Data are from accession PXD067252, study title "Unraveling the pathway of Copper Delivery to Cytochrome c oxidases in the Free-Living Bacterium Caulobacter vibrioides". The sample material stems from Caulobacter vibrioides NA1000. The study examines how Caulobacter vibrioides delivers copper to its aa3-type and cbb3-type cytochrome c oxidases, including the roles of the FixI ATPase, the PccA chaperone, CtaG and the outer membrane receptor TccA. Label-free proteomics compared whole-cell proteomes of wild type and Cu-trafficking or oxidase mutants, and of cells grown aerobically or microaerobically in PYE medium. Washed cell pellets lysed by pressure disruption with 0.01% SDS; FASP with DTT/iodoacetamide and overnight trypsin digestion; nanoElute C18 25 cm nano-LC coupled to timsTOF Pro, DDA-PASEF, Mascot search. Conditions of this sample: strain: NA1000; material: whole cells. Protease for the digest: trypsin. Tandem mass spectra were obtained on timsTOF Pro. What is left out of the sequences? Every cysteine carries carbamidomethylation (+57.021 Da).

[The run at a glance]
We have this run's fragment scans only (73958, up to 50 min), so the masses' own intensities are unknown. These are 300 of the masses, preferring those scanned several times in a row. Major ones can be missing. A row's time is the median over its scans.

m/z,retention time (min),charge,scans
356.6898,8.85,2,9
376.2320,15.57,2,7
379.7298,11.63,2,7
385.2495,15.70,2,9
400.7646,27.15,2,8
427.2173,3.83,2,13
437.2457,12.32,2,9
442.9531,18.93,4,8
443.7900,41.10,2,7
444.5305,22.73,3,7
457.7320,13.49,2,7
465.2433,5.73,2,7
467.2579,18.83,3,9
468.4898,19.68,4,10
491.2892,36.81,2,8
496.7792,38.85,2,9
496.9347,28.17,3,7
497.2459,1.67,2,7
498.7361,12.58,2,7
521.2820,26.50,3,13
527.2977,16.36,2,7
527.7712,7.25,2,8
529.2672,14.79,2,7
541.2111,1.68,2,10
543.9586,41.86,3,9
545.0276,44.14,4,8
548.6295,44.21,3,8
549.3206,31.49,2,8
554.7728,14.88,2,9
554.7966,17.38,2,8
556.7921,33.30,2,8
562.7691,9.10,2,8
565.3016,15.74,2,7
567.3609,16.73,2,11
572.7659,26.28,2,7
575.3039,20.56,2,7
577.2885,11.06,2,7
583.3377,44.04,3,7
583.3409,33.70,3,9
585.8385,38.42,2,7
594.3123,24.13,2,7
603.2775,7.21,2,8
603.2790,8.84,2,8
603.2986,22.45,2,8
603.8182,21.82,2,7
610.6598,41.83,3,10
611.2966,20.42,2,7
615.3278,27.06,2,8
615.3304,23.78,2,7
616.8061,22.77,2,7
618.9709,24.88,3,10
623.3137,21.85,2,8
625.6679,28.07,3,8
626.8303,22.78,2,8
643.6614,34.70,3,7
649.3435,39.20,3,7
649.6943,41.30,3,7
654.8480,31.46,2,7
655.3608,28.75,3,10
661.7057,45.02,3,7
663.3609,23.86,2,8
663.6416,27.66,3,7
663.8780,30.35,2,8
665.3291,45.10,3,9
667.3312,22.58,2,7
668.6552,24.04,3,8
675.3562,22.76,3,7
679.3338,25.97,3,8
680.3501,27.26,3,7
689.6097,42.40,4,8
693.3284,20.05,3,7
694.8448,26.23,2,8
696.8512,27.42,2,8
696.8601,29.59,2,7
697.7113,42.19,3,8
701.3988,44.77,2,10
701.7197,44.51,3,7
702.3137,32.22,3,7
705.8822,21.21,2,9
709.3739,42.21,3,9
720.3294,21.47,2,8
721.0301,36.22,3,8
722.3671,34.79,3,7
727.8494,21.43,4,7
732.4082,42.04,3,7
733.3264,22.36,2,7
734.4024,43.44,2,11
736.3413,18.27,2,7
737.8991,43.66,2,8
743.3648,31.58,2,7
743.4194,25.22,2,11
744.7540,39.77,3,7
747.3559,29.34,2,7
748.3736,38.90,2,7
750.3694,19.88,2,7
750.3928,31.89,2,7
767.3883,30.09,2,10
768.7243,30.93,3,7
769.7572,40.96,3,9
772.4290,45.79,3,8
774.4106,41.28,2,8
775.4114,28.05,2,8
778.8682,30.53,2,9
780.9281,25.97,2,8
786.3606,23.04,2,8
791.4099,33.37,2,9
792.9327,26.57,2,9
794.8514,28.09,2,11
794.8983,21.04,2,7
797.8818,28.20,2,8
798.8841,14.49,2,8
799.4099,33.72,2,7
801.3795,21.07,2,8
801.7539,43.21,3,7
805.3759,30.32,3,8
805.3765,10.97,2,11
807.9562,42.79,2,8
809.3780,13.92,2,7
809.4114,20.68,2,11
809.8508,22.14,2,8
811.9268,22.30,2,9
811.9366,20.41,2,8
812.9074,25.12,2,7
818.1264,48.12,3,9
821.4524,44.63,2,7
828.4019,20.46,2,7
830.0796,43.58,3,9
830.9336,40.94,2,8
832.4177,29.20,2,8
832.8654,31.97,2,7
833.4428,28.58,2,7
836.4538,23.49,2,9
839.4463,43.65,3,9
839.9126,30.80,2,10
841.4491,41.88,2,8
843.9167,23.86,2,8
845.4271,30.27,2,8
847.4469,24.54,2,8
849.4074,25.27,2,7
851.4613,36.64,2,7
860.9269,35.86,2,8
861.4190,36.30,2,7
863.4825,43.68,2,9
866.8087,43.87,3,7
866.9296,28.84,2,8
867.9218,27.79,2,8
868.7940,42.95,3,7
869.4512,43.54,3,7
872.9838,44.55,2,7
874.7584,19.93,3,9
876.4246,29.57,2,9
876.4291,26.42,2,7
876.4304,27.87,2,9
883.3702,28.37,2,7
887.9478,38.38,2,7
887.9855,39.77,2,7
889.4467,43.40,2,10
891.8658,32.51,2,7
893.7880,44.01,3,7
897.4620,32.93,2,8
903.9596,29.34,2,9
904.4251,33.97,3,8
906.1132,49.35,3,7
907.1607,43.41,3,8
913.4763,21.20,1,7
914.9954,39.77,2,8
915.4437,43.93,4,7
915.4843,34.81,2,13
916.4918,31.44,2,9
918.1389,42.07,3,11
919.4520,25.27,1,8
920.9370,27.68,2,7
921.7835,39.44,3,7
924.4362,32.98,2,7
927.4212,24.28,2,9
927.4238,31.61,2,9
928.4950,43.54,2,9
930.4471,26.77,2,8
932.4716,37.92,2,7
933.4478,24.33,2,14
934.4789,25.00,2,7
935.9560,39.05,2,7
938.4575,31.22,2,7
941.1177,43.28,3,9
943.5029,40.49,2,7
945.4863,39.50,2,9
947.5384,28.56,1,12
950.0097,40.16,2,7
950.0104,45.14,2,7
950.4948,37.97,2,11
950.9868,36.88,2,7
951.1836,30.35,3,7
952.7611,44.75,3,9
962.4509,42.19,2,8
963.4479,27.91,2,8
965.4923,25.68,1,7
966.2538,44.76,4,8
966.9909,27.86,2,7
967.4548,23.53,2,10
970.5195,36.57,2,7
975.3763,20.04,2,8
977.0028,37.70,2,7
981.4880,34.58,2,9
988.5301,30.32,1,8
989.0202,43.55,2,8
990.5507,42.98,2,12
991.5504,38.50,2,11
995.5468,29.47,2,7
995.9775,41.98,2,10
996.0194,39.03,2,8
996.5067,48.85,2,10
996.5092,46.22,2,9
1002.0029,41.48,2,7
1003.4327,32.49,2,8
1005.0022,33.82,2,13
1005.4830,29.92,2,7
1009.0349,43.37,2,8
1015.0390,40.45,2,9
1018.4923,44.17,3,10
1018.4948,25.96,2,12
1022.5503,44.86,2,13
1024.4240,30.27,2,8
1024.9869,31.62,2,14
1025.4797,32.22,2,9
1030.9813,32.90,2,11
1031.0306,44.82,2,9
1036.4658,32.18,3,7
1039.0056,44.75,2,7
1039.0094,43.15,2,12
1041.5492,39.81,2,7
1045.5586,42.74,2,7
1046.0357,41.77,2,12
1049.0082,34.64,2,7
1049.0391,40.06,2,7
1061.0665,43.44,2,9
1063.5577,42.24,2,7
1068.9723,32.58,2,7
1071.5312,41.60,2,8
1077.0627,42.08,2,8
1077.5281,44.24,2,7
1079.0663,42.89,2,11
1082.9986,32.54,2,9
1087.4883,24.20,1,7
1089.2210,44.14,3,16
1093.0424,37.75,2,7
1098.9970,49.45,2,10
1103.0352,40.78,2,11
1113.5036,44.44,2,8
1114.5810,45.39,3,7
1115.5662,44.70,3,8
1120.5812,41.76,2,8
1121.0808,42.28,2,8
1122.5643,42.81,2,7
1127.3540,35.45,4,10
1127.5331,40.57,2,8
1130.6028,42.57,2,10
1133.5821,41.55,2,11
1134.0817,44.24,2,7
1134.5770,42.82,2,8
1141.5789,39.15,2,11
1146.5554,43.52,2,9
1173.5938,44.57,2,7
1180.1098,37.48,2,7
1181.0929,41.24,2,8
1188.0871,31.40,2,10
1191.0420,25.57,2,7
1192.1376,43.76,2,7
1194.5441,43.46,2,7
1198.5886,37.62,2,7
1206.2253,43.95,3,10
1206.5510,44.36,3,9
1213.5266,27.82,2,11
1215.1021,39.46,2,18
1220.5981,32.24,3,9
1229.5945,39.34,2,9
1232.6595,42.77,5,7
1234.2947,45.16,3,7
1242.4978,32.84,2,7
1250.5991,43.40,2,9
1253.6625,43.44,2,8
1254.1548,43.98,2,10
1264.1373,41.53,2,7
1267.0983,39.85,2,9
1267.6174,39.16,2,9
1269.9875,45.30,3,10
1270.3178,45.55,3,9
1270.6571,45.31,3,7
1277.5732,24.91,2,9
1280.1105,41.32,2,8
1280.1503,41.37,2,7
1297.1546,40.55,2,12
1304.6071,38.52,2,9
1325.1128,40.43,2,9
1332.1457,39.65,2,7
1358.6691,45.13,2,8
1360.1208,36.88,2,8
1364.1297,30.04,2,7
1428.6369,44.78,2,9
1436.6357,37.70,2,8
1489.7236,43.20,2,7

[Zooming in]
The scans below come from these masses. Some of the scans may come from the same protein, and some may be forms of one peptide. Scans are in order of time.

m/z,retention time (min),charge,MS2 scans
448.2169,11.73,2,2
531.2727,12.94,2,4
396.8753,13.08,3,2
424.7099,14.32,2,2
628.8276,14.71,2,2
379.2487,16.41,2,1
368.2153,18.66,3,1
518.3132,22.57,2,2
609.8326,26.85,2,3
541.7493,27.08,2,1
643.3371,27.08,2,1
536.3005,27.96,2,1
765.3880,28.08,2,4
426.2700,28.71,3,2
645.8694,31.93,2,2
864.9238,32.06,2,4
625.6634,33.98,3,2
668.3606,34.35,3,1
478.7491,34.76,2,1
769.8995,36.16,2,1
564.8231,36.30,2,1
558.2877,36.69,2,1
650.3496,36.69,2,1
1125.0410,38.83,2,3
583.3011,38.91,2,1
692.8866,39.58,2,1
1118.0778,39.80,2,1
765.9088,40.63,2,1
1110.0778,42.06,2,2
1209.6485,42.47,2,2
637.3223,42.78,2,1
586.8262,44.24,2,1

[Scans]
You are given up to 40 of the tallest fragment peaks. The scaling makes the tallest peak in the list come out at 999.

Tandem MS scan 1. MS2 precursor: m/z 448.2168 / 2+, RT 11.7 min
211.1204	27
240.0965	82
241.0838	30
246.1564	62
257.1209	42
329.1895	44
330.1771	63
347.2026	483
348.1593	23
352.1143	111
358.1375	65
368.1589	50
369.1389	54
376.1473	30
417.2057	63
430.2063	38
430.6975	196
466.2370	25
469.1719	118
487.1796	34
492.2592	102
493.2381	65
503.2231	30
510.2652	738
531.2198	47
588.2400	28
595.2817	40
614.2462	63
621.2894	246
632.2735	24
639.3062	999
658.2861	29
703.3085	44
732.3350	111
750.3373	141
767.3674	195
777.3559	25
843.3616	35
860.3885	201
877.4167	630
Putative peptide: QQEYTAR, very strong
Assigned peaks: y5 (639.3062), y4 (510.2652), y3 (347.2026), y5-H2O (621.2894), y6 (767.3674), y6-NH3 (750.3373), y4-H2O (492.2592), b2-NH3 (240.0965), y4-NH3 (493.2381), y3-NH3 (330.1771), y2 (246.1564), b3-NH3 (369.1389), b3-H2O (368.1589), b4-H2O (531.2198), b6-H2O (703.3085), y3-H2O (329.1895), b2 (257.1209), b5-H2O (632.2735)

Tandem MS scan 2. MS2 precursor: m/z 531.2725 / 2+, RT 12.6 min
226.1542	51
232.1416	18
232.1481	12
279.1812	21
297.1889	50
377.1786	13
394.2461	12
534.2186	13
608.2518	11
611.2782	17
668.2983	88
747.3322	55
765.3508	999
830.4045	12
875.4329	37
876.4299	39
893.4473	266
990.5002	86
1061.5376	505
Putative peptide: APKPGSYEGR, very strong
Assigned peaks: y7 (765.3508), precursor (1061.5376), y8 (893.4473), y6 (668.2983), y9 (990.5002), y7-H2O (747.3322), internal PK (226.1542), b3 (297.1889), y8-NH3 (876.4299), y8-H2O (875.4329), b3-H2O (279.1812), y2 (232.1416), y5 (611.2782), internal PGSYE (534.2186), b8 (830.4045), b4 (394.2461)

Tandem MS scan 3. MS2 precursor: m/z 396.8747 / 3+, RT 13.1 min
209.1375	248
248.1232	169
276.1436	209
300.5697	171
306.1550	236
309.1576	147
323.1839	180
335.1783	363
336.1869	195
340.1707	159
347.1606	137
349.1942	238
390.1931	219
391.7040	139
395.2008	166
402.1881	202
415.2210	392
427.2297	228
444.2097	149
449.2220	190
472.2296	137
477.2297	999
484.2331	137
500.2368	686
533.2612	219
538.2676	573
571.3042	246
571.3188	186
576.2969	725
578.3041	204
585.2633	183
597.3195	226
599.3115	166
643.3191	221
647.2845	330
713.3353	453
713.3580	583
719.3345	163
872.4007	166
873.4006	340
Putative peptide: IGPAHHVSADGK, strong
Assigned peaks: y5 (477.2297), y6 (576.2969), y7 (713.3580), y11²⁺ (538.2676), internal PAH (306.1550), y4 (390.1931), internal HVSA (395.2008), y10³⁺ (340.1707)

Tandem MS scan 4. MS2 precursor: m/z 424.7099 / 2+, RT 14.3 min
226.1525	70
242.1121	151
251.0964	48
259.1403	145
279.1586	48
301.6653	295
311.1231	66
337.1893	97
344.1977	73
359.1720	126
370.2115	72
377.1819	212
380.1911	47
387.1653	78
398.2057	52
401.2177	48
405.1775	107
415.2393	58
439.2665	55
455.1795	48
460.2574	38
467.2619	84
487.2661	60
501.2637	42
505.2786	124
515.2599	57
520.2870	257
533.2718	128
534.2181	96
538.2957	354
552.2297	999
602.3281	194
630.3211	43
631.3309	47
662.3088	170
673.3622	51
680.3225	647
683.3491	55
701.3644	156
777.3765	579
Against scan 2, this peptide measures about 213.13 Da lighter. Shifted by that mass: scan 2's y6 to 455.1795 (y4 here), y7 to 552.2297 (y5 here), y8 to 680.3225 (y6 here), y9 to 777.3765 (y7 here).
Putative peptide: APKPGSYE, very strong
Assigned peaks: y5 (552.2297), y6 (680.3225), y7 (777.3765), b6 (538.2957), b6-H2O (520.2870), y6-H2O (662.3088), b7 (701.3644), internal PGS (242.1121), internal PGSY (405.1775), y5-H2O (534.2181), internal PKPGS (467.2619), internal PK (226.1525), y2 (311.1231), b7-H2O (683.3491), a7 (673.3622), y4 (455.1795), y7-H2O²⁺ (380.1911), internal PKPGSY (630.3211)

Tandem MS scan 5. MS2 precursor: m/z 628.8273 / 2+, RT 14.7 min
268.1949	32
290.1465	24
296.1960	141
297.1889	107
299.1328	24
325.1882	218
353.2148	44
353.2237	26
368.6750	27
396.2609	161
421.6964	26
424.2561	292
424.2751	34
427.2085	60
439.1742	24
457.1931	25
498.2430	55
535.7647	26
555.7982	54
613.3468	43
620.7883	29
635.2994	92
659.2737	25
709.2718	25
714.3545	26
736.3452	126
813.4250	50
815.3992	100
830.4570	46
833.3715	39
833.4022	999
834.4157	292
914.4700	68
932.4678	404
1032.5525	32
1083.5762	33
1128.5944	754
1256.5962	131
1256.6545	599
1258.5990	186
Putative peptide: GAPVVPTHAHDR, very strong
Assigned peaks: y7 (833.4022), y10 (1128.5944), precursor (1256.6545), y8 (932.4678), b5 (424.2561), b4 (325.1882), a5 (396.2609), internal PVV (296.1960), y6 (736.3452), y7-H2O (815.3992), y5 (635.2994), y8-H2O (914.4700), y3 (427.2085), y4 (498.2430), y10-H2O²⁺ (555.7982), b9 (830.4570), y6²⁺ (368.6750), y2 (290.1465)

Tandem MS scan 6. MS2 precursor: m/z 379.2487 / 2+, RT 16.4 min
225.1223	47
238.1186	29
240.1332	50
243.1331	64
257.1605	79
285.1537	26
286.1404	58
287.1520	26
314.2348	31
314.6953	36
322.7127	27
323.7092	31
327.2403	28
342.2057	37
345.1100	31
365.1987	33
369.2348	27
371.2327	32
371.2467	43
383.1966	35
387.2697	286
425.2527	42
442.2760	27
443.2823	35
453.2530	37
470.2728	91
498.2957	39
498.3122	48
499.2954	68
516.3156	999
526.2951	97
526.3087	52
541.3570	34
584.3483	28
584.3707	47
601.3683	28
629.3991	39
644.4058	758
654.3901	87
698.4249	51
Putative peptide: none found

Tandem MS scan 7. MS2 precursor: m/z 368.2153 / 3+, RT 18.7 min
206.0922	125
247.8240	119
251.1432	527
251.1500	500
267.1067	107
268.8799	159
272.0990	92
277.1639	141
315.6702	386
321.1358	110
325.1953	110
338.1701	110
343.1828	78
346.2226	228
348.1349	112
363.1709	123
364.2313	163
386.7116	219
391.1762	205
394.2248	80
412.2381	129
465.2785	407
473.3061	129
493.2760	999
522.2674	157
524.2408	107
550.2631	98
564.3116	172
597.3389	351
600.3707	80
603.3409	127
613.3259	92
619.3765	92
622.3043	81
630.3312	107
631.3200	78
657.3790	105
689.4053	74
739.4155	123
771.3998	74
Putative peptide: HLIEHAALAK, very strong
Assigned peaks: b4 (493.2760), b2 (251.1500), a4 (465.2785), b5²⁺ (315.6702), b3-H2O (346.2226), b7²⁺ (386.7116), b3 (364.2313), y5 (473.3061), y7 (739.4155), b5 (630.3312)

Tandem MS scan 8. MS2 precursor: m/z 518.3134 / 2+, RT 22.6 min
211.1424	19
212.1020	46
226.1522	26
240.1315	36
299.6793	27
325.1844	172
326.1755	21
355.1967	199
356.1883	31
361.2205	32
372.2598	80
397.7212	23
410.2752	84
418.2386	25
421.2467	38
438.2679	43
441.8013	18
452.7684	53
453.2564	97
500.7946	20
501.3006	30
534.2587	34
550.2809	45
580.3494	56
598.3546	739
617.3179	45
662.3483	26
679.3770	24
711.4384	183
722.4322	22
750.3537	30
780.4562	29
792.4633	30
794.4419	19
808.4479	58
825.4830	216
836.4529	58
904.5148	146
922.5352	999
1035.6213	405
Putative peptide: IPNLPEKPK, very strong
Assigned peaks: y8 (922.5352), y5 (598.3546), precursor (1035.6213), y7 (825.4830), internal PEK (355.1967), y6 (711.4384), b3 (325.1844), y8-H2O (904.5148), y8-NH3²⁺ (453.2564), a4 (410.2752), y3 (372.2598), y7-NH3 (808.4479), y5-H2O (580.3494), y8-H2O²⁺ (452.7684), internal PN (212.1020), b4 (438.2679), b4-NH3 (421.2467), y4 (501.3006), b7 (792.4633), y5²⁺ (299.6793), y2-H2O (226.1522), internal PNLPEK (679.3770), b2 (211.1424)

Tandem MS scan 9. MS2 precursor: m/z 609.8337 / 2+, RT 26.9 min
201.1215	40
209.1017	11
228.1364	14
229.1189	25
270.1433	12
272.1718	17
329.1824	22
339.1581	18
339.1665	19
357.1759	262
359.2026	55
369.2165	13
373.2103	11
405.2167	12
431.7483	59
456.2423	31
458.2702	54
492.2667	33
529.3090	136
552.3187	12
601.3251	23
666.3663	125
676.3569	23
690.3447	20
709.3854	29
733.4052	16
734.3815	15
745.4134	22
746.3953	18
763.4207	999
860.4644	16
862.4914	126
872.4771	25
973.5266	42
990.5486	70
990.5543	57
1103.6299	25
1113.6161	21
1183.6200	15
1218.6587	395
Putative peptide: DLQVPHAVSPR, very strong
Assigned peaks: y7 (763.4207), precursor (1218.6587), b3 (357.1759), y5 (529.3090), y8 (862.4914), y6 (666.3663), y9 (990.5486), y8²⁺ (431.7483), y3 (359.2026), y4 (458.2702), y9-NH3 (973.5266), a2 (201.1215), b4 (456.2423), y10 (1103.6299), b2 (229.1189), precursor-NH3²⁺ (601.3251), y7-H2O (745.4134), a3 (329.1824), b3-H2O (339.1665), y7-NH3 (746.3953), y2 (272.1718), b8 (860.4644), internal QV (228.1364), y10²⁺ (552.3187), y7-H2O²⁺ (373.2103), internal HA (209.1017)

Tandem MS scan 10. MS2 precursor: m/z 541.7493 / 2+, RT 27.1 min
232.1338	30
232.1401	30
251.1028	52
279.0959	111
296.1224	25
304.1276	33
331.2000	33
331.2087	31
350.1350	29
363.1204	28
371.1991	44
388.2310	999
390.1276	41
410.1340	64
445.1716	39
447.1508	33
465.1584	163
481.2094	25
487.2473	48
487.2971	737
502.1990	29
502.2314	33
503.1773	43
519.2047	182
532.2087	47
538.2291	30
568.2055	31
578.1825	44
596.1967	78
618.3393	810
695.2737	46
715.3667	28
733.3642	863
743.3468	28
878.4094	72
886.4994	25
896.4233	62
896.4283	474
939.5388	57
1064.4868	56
Putative peptide: GEYDMVGVGR, very strong
Assigned peaks: y4 (388.2310), y7 (733.3642), y6 (618.3393), y5 (487.2971), y8 (896.4283), b4 (465.1584), internal YD (279.0959), b5 (596.1967), y8-H2O (878.4094), internal YD-CO (251.1028), b6 (695.2737), y4-NH3 (371.1991), b4-H2O (447.1508), y3 (331.2087), a5 (568.2055), y2 (232.1401), b3 (350.1350)

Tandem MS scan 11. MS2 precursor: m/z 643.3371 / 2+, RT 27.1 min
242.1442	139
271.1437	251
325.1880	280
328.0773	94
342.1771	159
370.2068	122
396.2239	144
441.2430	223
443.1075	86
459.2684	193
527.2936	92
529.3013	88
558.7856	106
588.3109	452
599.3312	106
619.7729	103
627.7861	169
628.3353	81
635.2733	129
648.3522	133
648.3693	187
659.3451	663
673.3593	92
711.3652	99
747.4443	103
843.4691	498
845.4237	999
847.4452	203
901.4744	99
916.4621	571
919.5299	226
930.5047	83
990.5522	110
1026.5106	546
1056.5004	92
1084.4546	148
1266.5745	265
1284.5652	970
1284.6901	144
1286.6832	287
Putative peptide: VAAQAWAEGQVR, strong
Assigned peaks: y7 (845.4237), y6 (659.3451), y8 (916.4621), y9-H2O (1026.5106), y5 (588.3109), b5 (441.2430), y4 (459.2684), internal AAQA (342.1771), b4 (370.2068)

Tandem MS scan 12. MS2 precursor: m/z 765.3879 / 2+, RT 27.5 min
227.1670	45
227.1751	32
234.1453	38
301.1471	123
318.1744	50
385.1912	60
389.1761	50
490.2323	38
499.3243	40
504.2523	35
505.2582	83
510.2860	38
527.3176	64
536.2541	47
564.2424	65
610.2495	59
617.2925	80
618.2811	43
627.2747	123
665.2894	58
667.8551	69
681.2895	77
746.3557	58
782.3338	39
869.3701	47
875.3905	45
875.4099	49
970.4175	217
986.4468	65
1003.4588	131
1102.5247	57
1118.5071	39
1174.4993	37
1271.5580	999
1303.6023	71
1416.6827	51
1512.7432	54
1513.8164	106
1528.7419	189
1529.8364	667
Putative peptide: ILSNVQEQNWGNK, very strong
Assigned peaks: y8 (1003.4588), y3-NH3 (301.1471), y11 (1303.6023), b5 (527.3176), y6 (746.3557), y9 (1102.5247), y12 (1416.6827), y3 (318.1744), a5 (499.3243), b5-NH3 (510.2860), y4 (504.2523), b2 (227.1751)

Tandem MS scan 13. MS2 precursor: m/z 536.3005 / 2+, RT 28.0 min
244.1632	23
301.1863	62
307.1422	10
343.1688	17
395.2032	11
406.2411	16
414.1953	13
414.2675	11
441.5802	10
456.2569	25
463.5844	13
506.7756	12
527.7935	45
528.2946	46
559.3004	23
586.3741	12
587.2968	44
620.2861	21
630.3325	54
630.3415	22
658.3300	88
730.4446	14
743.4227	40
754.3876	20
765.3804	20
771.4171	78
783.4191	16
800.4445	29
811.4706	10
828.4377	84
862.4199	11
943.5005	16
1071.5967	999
Putative peptide: RADLMALGPK, very strong
Assigned peaks: precursor (1071.5967), b6 (658.3300), b8 (828.4377), b7 (771.4171), y3 (301.1863), precursor-NH3²⁺ 13C (528.2946), precursor-NH3²⁺ (527.7935), b5 (587.2968), a7 (743.4227), a8 (800.4445), b4 (456.2569), a5 (559.3004), y2 (244.1632), a6 (630.3415), b7-NH3 (754.3876), b3 (343.1688), y4 (414.2675)

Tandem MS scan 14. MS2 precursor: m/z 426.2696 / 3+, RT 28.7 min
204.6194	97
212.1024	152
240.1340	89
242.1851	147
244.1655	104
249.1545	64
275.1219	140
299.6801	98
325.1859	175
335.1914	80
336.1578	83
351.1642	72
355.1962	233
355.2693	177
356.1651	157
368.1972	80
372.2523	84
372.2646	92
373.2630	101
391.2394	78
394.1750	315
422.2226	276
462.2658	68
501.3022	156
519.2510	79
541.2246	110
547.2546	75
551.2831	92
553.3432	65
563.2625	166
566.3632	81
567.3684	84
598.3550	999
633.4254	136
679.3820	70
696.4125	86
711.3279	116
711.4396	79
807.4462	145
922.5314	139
Compared with scan 8, this peptide measures about 241.17 Da heavier. Recurring here: scan 8's y3, y4, y5, y5²⁺, y6 and y8. Moved by the same mass: scan 8's b3 to 566.3632 (b5 here).
Putative peptide: IKIPNLPEKPK, very strong
Assigned peaks: y5 (598.3550), internal PEK (355.1962), b3 (355.2693), internal IPN (325.1859), y4 (501.3022), b2 (242.1851), y8 (922.5314), y2 (244.1655), y5²⁺ (299.6801), internal PNLPE (551.2831), y3 (372.2646), b5 (566.3632), y6 (711.4396)

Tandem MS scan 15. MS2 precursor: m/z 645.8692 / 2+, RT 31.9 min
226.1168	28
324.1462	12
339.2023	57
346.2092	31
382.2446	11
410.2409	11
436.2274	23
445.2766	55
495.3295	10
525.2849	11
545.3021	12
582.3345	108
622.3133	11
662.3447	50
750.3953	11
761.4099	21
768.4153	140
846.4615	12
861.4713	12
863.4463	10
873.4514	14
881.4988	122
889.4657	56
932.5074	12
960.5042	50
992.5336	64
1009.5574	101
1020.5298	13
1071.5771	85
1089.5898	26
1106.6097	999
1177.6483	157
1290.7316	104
Putative peptide: IAPQLWHVGAAK, very strong
Assigned peaks: y10 (1106.6097), y11 (1177.6483), y7 (768.4153), y8 (881.4988), y6 (582.3345), precursor (1290.7316), y9 (1009.5574), y9-NH3 (992.5336), internal PQL (339.2023), y5 (445.2766), internal PQLWH (662.3447), y4 (346.2092), internal PQ (226.1168), y10-NH3 (1089.5898), internal PQLWHV (761.4099), internal WH (324.1462), b7 (846.4615), b4 (410.2409), internal PQLW (525.2849), a4 (382.2446)

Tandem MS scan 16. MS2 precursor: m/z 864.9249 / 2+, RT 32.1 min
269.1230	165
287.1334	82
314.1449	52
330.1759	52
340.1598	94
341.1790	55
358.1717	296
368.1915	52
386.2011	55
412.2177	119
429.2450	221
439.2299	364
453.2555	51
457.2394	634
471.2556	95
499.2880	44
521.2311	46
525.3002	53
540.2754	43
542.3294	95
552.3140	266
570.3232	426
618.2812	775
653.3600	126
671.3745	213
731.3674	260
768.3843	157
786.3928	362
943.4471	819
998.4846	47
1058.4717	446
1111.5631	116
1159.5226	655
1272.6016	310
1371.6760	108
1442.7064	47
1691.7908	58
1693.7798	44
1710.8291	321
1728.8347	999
Putative peptide: AGGTAVLTDPDLPSGSDR, very strong
Assigned peaks: precursor (1728.8347), y9 (943.4471), y6 (618.2812), y11 (1159.5226), b6 (457.2394), y10 (1058.4717), b7 (570.3232), b6-H2O (439.2299), b9 (786.3928), y12 (1272.6016), b5 (358.1717), b7-H2O (552.3140), y7 (731.3674), a6 (429.2450), b8 (671.3745), b4-H2O (269.1230), b9-H2O (768.3843), b8-H2O (653.3600), b12 (1111.5631), y13 (1371.6760), a7 (542.3294), b5-H2O (340.1598), b4 (287.1334), a5 (330.1759), y14 (1442.7064), b11 (998.4846), y5 (521.2311)

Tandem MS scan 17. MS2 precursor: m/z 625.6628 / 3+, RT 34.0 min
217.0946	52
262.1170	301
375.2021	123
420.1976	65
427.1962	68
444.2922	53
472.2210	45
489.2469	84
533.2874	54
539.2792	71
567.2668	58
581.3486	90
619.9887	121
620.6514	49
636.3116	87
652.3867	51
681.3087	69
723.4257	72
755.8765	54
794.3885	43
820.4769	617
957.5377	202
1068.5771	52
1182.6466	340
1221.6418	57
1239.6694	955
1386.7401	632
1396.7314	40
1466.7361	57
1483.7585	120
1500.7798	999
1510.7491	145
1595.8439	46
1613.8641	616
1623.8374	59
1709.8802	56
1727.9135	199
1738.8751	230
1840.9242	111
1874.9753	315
Putative peptide: FNINFGPQHPAAHGVLR, very strong
Assigned peaks: y14 (1500.7798), y12 (1239.6694), y13 (1386.7401), y8 (820.4769), y15 (1613.8641), y11 (1182.6466), precursor (1874.9753), b2 (262.1170), y9 (957.5377), y16 (1727.9135), b3 (375.2021), precursor-NH3³⁺ (619.9887), y14-NH3 (1483.7585), y5 (581.3486), b5 (636.3116), b4 (489.2469), y7 (723.4257), internal GPQH (420.1976), y4 (444.2922), y10-NH3 (1068.5771), y6 (652.3867), b4-NH3 (472.2210), b15²⁺ (794.3885)

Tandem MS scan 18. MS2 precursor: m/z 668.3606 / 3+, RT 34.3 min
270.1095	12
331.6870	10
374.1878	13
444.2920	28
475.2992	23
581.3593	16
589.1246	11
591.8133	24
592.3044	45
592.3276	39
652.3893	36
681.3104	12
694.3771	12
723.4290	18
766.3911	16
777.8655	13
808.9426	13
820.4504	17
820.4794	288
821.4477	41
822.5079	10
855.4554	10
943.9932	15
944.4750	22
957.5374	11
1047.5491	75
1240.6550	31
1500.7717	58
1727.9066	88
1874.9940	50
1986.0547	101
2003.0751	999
Compared with scan 17, the neutral mass is about 128.09 Da heavier. Shared peaks include scan 17's y4, y5, y6, y7, y8, y9, y14 and y16.
Putative peptide: KFNINFGPQHPAAHGVLR, very strong
Assigned peaks: precursor (2003.0751), y8 (820.4794), y16 (1727.9066), y14 (1500.7717), y17 (1874.9940), b10²⁺ (592.3044), y6 (652.3893), y4 (444.2920), y7 (723.4290), y5 (581.3593), y9 (957.5374)

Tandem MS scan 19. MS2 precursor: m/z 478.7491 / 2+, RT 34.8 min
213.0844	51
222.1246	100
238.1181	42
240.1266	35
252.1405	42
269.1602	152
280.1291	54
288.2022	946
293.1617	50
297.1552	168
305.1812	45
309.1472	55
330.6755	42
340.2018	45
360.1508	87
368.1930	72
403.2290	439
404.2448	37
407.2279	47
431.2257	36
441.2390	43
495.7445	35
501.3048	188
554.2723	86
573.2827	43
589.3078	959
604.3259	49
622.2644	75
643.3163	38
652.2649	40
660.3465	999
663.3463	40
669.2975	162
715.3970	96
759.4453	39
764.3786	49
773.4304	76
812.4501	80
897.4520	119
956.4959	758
Putative peptide: GS[-18.0106]GIAWDLR, moderate
Assigned peaks: y5 (660.3465), y4 (589.3078), y2 (288.2022), precursor (956.4959), y3 (403.2290), b4 (297.1552), b7 (669.2975), a4 (269.1602), b6 (554.2723), y6 (773.4304), b5 (368.1930), y8-H2O²⁺ (441.2390), y5²⁺ (330.6755), y5-NH3 (643.3163)

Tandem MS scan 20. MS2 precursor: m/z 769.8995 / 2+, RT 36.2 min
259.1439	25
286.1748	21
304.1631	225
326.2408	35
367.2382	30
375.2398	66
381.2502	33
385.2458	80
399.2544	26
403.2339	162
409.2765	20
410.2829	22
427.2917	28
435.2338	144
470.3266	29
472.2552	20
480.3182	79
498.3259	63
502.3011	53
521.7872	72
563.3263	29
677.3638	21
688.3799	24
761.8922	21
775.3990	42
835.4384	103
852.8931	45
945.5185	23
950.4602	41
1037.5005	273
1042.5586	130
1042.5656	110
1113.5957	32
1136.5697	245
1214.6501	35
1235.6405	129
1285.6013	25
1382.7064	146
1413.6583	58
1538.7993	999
Putative peptide: GVFVVSDGTNKPYR, very strong
Assigned peaks: precursor (1538.7993), y9 (1037.5005), y10 (1136.5697), b3 (304.1631), b4 (403.2339), y12 (1382.7064), y3 (435.2338), y11 (1235.6405), y7 (835.4384), a4 (375.2398), b5 (502.3011), y8 (950.4602), y4 (563.3263), y5 (677.3638), internal VVS (286.1748)

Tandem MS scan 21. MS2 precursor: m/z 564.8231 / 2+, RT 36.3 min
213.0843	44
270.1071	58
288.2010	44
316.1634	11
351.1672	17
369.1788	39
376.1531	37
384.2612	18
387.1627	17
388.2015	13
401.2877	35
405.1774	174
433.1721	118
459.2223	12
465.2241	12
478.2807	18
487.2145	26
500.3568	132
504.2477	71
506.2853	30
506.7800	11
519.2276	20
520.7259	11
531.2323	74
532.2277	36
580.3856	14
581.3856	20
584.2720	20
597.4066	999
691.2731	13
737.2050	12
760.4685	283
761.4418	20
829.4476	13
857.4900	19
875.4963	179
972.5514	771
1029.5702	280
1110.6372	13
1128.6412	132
Putative peptide: VGPDYPVIIR, very strong
Assigned peaks: y5 (597.4066), y8 (972.5514), y6 (760.4685), y9 (1029.5702), y7 (875.4963), precursor (1128.6412), y4 (500.3568), internal GPDY (433.1721), internal GPD (270.1071), internal PD (213.0843), y2 (288.2010), b4 (369.1788), y3 (401.2877), y9-H2O²⁺ (506.2853), y7-H2O (857.4900), y3-NH3 (384.2612), b4-H2O (351.1672), y5-NH3 (580.3856), y9-NH3²⁺ (506.7800)

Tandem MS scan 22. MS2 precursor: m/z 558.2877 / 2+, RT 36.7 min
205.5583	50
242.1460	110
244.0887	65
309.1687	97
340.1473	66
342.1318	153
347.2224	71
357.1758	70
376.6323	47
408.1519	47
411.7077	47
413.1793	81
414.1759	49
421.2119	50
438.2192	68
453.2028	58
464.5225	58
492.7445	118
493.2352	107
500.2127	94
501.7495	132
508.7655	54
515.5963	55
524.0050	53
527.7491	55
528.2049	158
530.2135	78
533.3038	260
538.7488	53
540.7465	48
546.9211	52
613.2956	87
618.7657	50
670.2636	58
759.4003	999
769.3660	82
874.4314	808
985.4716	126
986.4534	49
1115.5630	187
Putative peptide: LQDPEWVTK, very strong
Assigned peaks: y6 (759.4003), y7 (874.4314), y4 (533.3038), precursor (1115.5630), internal DPEW (528.2049), y8²⁺ (501.7495), y8-NH3 (985.4716), y8-H2O²⁺ (492.7445), b2 (242.1460), y8-NH3²⁺ (493.2352), internal PEWVT (613.2956), b6 (769.3660), internal PEW (413.1793), y3 (347.2224), b3 (357.1758), b3-NH3 (340.1473)

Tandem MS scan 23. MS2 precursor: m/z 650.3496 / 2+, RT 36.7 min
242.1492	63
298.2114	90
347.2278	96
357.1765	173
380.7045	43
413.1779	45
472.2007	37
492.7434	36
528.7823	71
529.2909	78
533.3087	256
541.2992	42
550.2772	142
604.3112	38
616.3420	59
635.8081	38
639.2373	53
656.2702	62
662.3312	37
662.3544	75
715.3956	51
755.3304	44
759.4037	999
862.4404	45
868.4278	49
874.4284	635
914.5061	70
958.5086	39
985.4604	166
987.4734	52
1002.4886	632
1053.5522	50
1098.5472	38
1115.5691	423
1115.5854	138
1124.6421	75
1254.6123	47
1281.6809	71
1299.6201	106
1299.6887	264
Compared with scan 22, this peptide measures about 184.12 Da heavier. Recurring here: that scan's y3, y4, y6 and y7. Shifted by that mass: that scan's b3 to 541.2992 (b5 here).
Putative peptide: ALLQDPEWVTK, very strong
Assigned peaks: y6 (759.4037), y7 (874.4284), y8 (1002.4886), y9 (1115.5691), precursor (1299.6887), y4 (533.3087), internal LQD (357.1765), y8-NH3 (985.4604), y3 (347.2278), b3 (298.2114), y5 (662.3544), internal LQ (242.1492), b5 (541.2992), y9-NH3 (1098.5472), y8-H2O²⁺ (492.7434)

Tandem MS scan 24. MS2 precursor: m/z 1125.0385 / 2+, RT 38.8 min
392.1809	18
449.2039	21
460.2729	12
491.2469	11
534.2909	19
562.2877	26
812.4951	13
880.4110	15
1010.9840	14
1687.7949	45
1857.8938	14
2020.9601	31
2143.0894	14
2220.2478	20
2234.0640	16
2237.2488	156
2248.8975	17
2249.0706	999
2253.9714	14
Putative peptide: LDYVAPMNQEHAFCLAIEK, strong
Assigned peaks: precursor (2249.0706), y14 (1687.7949), y17 (2020.9601), b5 (562.2877), a5 (534.2909), b3 (392.1809), y17²⁺ (1010.9840), y16 (1857.8938), y4 (460.2729), b4 (491.2469)

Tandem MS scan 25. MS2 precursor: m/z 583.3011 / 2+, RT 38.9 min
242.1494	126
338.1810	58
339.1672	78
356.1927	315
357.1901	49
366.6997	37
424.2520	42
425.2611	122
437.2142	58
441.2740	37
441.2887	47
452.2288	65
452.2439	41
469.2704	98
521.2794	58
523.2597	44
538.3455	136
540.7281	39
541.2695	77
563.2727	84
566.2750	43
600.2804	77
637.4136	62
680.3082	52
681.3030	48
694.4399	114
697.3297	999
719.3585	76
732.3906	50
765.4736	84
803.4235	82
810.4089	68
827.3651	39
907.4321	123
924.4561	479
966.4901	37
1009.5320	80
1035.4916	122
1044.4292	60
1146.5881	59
Putative peptide: LQNIPYFDR, very strong
Assigned peaks: y5 (697.3297), y7 (924.4561), b3 (356.1927), b2 (242.1494), y7-NH3 (907.4321), y8-NH3 (1035.4916), b3-NH3 (339.1672), y4 (600.2804), y6 (810.4089), y3 (437.2142), b3-H2O (338.1810), y5-NH3 (680.3082)

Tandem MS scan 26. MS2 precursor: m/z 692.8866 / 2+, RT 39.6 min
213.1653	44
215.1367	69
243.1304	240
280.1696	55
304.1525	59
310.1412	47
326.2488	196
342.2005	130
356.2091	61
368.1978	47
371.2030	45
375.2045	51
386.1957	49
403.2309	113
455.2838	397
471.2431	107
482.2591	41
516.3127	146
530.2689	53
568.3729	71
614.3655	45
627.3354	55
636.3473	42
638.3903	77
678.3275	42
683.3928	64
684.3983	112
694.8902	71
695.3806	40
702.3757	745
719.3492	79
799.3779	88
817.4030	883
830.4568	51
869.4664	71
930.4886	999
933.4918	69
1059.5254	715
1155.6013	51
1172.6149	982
Putative peptide: LVLELDGEIVER, very strong
Assigned peaks: y8 (930.4886), y10 (1172.6149), y7 (817.4030), y6 (702.3757), y9 (1059.5254), b4 (455.2838), b3 (326.2488), y4 (516.3127), internal VLE (342.2005), y3 (403.2309), internal LELD (471.2431), b5 (568.3729), b8 (869.4664), b6 (683.3928), y5-H2O (627.3354), y9²⁺ (530.2689), y10-NH3 (1155.6013), y3-NH3 (386.1957), y11²⁺ (636.3473)

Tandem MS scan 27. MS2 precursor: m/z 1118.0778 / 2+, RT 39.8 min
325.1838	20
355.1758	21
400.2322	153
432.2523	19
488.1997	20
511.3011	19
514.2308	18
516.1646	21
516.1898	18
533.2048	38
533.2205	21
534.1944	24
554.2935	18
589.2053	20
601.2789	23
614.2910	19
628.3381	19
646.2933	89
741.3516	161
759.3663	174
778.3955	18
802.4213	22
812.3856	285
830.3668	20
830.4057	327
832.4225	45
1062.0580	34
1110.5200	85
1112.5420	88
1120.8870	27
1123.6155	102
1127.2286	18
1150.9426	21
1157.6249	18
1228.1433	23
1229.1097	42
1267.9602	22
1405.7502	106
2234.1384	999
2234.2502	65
Putative peptide: NGDM[+15.9949]VLLAPGQPGIIDEVPAGR, strong
Assigned peaks: b8 (830.4057), b8-H2O (812.3856), b7 (759.3663), b7-H2O (741.3516), y4 (400.2322), y14 (1405.7502), y11 (1123.6155), b6 (646.2933), b11 (1112.5420), b5 (533.2048), a8 (802.4213), y6 (628.3381)

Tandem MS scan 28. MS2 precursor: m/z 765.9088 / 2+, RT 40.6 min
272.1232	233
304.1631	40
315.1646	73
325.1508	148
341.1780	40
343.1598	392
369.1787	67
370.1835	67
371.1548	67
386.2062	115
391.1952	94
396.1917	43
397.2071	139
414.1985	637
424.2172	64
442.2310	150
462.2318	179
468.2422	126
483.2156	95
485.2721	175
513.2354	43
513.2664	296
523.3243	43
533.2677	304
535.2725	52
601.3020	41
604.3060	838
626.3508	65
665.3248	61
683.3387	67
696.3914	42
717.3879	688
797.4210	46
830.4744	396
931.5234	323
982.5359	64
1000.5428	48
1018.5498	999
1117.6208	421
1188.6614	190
Putative peptide: AAAEAVSTLLAAASER, very strong
Assigned peaks: y10 (1018.5498), y6 (604.3060), y7 (717.3879), b5 (414.1985), y11 (1117.6208), y8 (830.4744), b4 (343.1598), y9 (931.5234), y5 (533.2677), b6 (513.2664), internal AAE (272.1232), y12 (1188.6614), y4 (462.2318), a6 (485.2721), b4-H2O (325.1508), a5 (386.2062), y3 (391.1952), a4 (315.1646), b8-H2O (683.3387), y10-H2O (1000.5428), b5-H2O (396.1917), y2 (304.1631)

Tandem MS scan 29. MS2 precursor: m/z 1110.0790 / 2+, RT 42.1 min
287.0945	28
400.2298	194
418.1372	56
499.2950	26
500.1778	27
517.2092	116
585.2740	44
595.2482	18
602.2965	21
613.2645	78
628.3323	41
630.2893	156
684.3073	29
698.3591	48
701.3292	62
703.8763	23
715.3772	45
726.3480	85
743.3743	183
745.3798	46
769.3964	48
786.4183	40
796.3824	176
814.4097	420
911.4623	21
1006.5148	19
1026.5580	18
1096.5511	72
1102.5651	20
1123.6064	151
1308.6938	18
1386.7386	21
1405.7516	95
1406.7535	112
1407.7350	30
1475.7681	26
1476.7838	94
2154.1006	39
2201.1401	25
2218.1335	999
Compared with scan 27, this peptide measures about 16.00 Da lighter. The peaks in common include that scan's y4, y6, y11 and y14. Moved by the same mass: that scan's b5 to 517.2092, b6 to 630.2893, b7 to 743.3743, b8 to 814.4097, b11 to 1096.5511.
Putative peptide: NGDMVLLAPGQPGIIDEVPAGR, very strong
Assigned peaks: b8 (814.4097), y4 (400.2298), b7 (743.3743), b6 (630.2893), y11 (1123.6064), b5 (517.2092), y14 13C (1406.7535), y14 (1405.7516), b15 (1476.7838), b7-NH3 (726.3480), b6-NH3 (613.2645), b11 (1096.5511), b4 (418.1372), a7 (715.3772), y6 (628.3323), y16-H2O²⁺ (786.4183), b3 (287.0945), b5-NH3 (500.1778), y5 (499.2950), a6 (602.2965), b9 (911.4623), y13 (1308.6938), y10 (1026.5580)

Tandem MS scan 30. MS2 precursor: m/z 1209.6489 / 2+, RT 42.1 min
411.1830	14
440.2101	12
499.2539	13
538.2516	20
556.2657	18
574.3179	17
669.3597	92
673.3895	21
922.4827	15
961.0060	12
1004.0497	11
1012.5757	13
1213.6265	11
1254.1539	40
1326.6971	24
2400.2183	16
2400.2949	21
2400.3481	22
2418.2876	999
Putative peptide: QGLEAGIGPVAVAAGDPEIVEAVQK, strong
Assigned peaks: precursor (2418.2876), b7 (669.3597), y13 (1326.6971), y6 (673.3895), b6-H2O (538.2516), b6 (556.2657), y5 (574.3179), b10 (922.4827), b4-NH3 (411.1830), b5 (499.2539), y9 (1012.5757)

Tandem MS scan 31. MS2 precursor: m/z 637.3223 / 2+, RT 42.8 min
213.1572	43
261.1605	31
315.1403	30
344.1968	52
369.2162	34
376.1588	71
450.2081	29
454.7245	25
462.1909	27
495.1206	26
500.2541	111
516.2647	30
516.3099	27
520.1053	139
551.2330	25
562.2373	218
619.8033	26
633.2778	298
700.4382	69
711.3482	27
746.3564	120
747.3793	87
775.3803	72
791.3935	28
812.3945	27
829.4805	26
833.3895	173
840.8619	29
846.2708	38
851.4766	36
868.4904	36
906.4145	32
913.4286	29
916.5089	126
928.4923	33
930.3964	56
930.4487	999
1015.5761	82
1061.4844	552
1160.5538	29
Putative peptide: LVMPSLAWGYH, very strong
Assigned peaks: y8 (930.4487), y9 (1061.4844), y5 (633.2778), y4 (562.2373), y7 (833.3895), y6 (746.3564), y3 (376.1588), b3 (344.1968), b2 (213.1572), y10 (1160.5538)

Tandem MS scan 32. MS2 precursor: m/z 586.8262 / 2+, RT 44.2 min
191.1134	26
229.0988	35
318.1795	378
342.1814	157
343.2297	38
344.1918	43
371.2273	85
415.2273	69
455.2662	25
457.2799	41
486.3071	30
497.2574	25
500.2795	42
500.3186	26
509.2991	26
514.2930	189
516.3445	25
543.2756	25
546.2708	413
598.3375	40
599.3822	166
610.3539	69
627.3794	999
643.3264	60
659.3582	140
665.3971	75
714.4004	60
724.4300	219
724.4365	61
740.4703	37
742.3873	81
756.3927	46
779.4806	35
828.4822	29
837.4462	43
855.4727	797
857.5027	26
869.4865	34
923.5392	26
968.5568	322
Putative peptide: KQSAVIPMLW, very strong
Assigned peaks: b6 (627.3794), b8 (855.4727), y4 (546.2708), y2 (318.1795), b9 (968.5568), b5 (514.2930), a6 (599.3822), internal IPM (342.1814), y5 (659.3582), internal SAVI (371.2273), b4 (415.2273), b6-NH3 (610.3539), b7 (724.4365), b3 (344.1918), internal PM (229.0988), internal IPML (455.2662)

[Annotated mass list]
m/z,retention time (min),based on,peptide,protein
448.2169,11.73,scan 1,QQEYTAR,Old yellow enzyme (OYE)-family NADH:flavin oxidoreductase (A0A0H3C8H7)
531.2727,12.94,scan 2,APKPGSYEGR,nuoE
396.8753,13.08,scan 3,IGPAHHVSADGK,nuoE
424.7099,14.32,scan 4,APKPGSYE,nuoE
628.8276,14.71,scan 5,GAPVVPTHAHDR,ATP-grasp domain protein (A0A0H3CDC5)
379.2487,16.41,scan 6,unlabelled,-
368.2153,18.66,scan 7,HLIEHAALAK,Metal-dependent hydrolase (A0A0H3C8R5)
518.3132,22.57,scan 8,IPNLPEKPK,nuoE
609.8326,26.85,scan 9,DLQVPHAVSPR,Metal-dependent hydrolase (A0A0H3C8R5)
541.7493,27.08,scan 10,GEYDMVGVGR,Old yellow enzyme (OYE)-family NADH:flavin oxidoreductase (A0A0H3C8H7)
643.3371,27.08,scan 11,VAAQAWAEGQVR,GumN superfamily protein (A0A0H3C5F2)
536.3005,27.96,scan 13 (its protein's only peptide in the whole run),RADLMALGPK,mmcB (rests on one peptide)
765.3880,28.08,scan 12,ILSNVQEQNWGNK,DUF1800 domain-containing protein (A0A0H3CAT6)
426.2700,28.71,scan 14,IKIPNLPEKPK,nuoE
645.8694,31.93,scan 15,IAPQLWHVGAAK,Old yellow enzyme (OYE)-family NADH:flavin oxidoreductase (A0A0H3C8H7)
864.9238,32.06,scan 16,AGGTAVLTDPDLPSGSDR,3-deoxy-manno-octulosonate cytidylyltransferase (A0A0H3CB80)
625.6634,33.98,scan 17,FNINFGPQHPAAHGVLR,nuoD
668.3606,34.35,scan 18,KFNINFGPQHPAAHGVLR,nuoD
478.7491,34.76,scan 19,GS[-18.0106]GIAWDLR (uncertain),"nuoD, if the peptide is right"
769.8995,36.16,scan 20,GVFVVSDGTNKPYR,nuoD
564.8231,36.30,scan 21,VGPDYPVIIR,Old yellow enzyme (OYE)-family NADH:flavin oxidoreductase (A0A0H3C8H7)
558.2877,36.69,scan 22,LQDPEWVTK,Old yellow enzyme (OYE)-family NADH:flavin oxidoreductase (A0A0H3C8H7)
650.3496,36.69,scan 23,ALLQDPEWVTK,Old yellow enzyme (OYE)-family NADH:flavin oxidoreductase (A0A0H3C8H7)
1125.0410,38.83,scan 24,LDYVAPMNQEHAFCLAIEK,nuoD
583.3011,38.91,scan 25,LQNIPYFDR,nuoD
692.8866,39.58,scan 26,LVLELDGEIVER,nuoD
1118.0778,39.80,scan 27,NGDM[+15.9949]VLLAPGQPGIIDEVPAGR,Metal-dependent hydrolase (A0A0H3C8R5)
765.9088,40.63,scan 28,AAAEAVSTLLAAASER,malK
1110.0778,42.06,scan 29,NGDMVLLAPGQPGIIDEVPAGR,Metal-dependent hydrolase (A0A0H3C8R5)
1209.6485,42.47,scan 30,QGLEAGIGPVAVAAGDPEIVEAVQK,3-deoxy-manno-octulosonate cytidylyltransferase (A0A0H3CB80)
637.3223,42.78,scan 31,LVMPSLAWGYH,ATP-grasp domain protein (A0A0H3CDC5)
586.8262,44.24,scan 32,KQSAVIPMLW,nuoE

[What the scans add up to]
- Scans 1, 10, 15, 21, 22 and 23: 6 peptides of Old yellow enzyme (OYE)-family NADH:flavin oxidoreductase (CCNA_02213, A0A0H3C8H7). These scans cover residues 99-110, 211-220, 226-232 and 322-342 of its 363 residues.
- Scans 2, 3, 4, 8, 14 and 32: 6 peptides of NADH-quinone oxidoreductase chain E (nuoE, A0A0H3C808). These scans cover residues 36-45, 118-129, 174-183 and 209-219 of its 228 residues.
- Scans 5 and 31: 2 peptides of ATP-grasp domain protein (CCNA_03848, A0A0H3CDC5). These scans cover residues 54-64 and 107-118 of its 285 residues.
- Scans 7, 9, 27 and 29: 3 peptides of Metal-dependent hydrolase (CCNA_02012, A0A0H3C8R5). These scans cover residues 400-442 of its 559 residues.
- Scans 16 and 30: 2 peptides of 3-deoxy-manno-octulosonate cytidylyltransferase (CCNA_03029, A0A0H3CB80). These scans cover residues 36-78 of its 245 residues.
- Scans 17, 18, 20, 24, 25 and 26: 6 peptides of NADH-quinone oxidoreductase subunit D (nuoD, Q9A6X4). These scans cover residues 12-41, 63-90 and 343-356 of its 398 residues. Scan 19 may belong here too.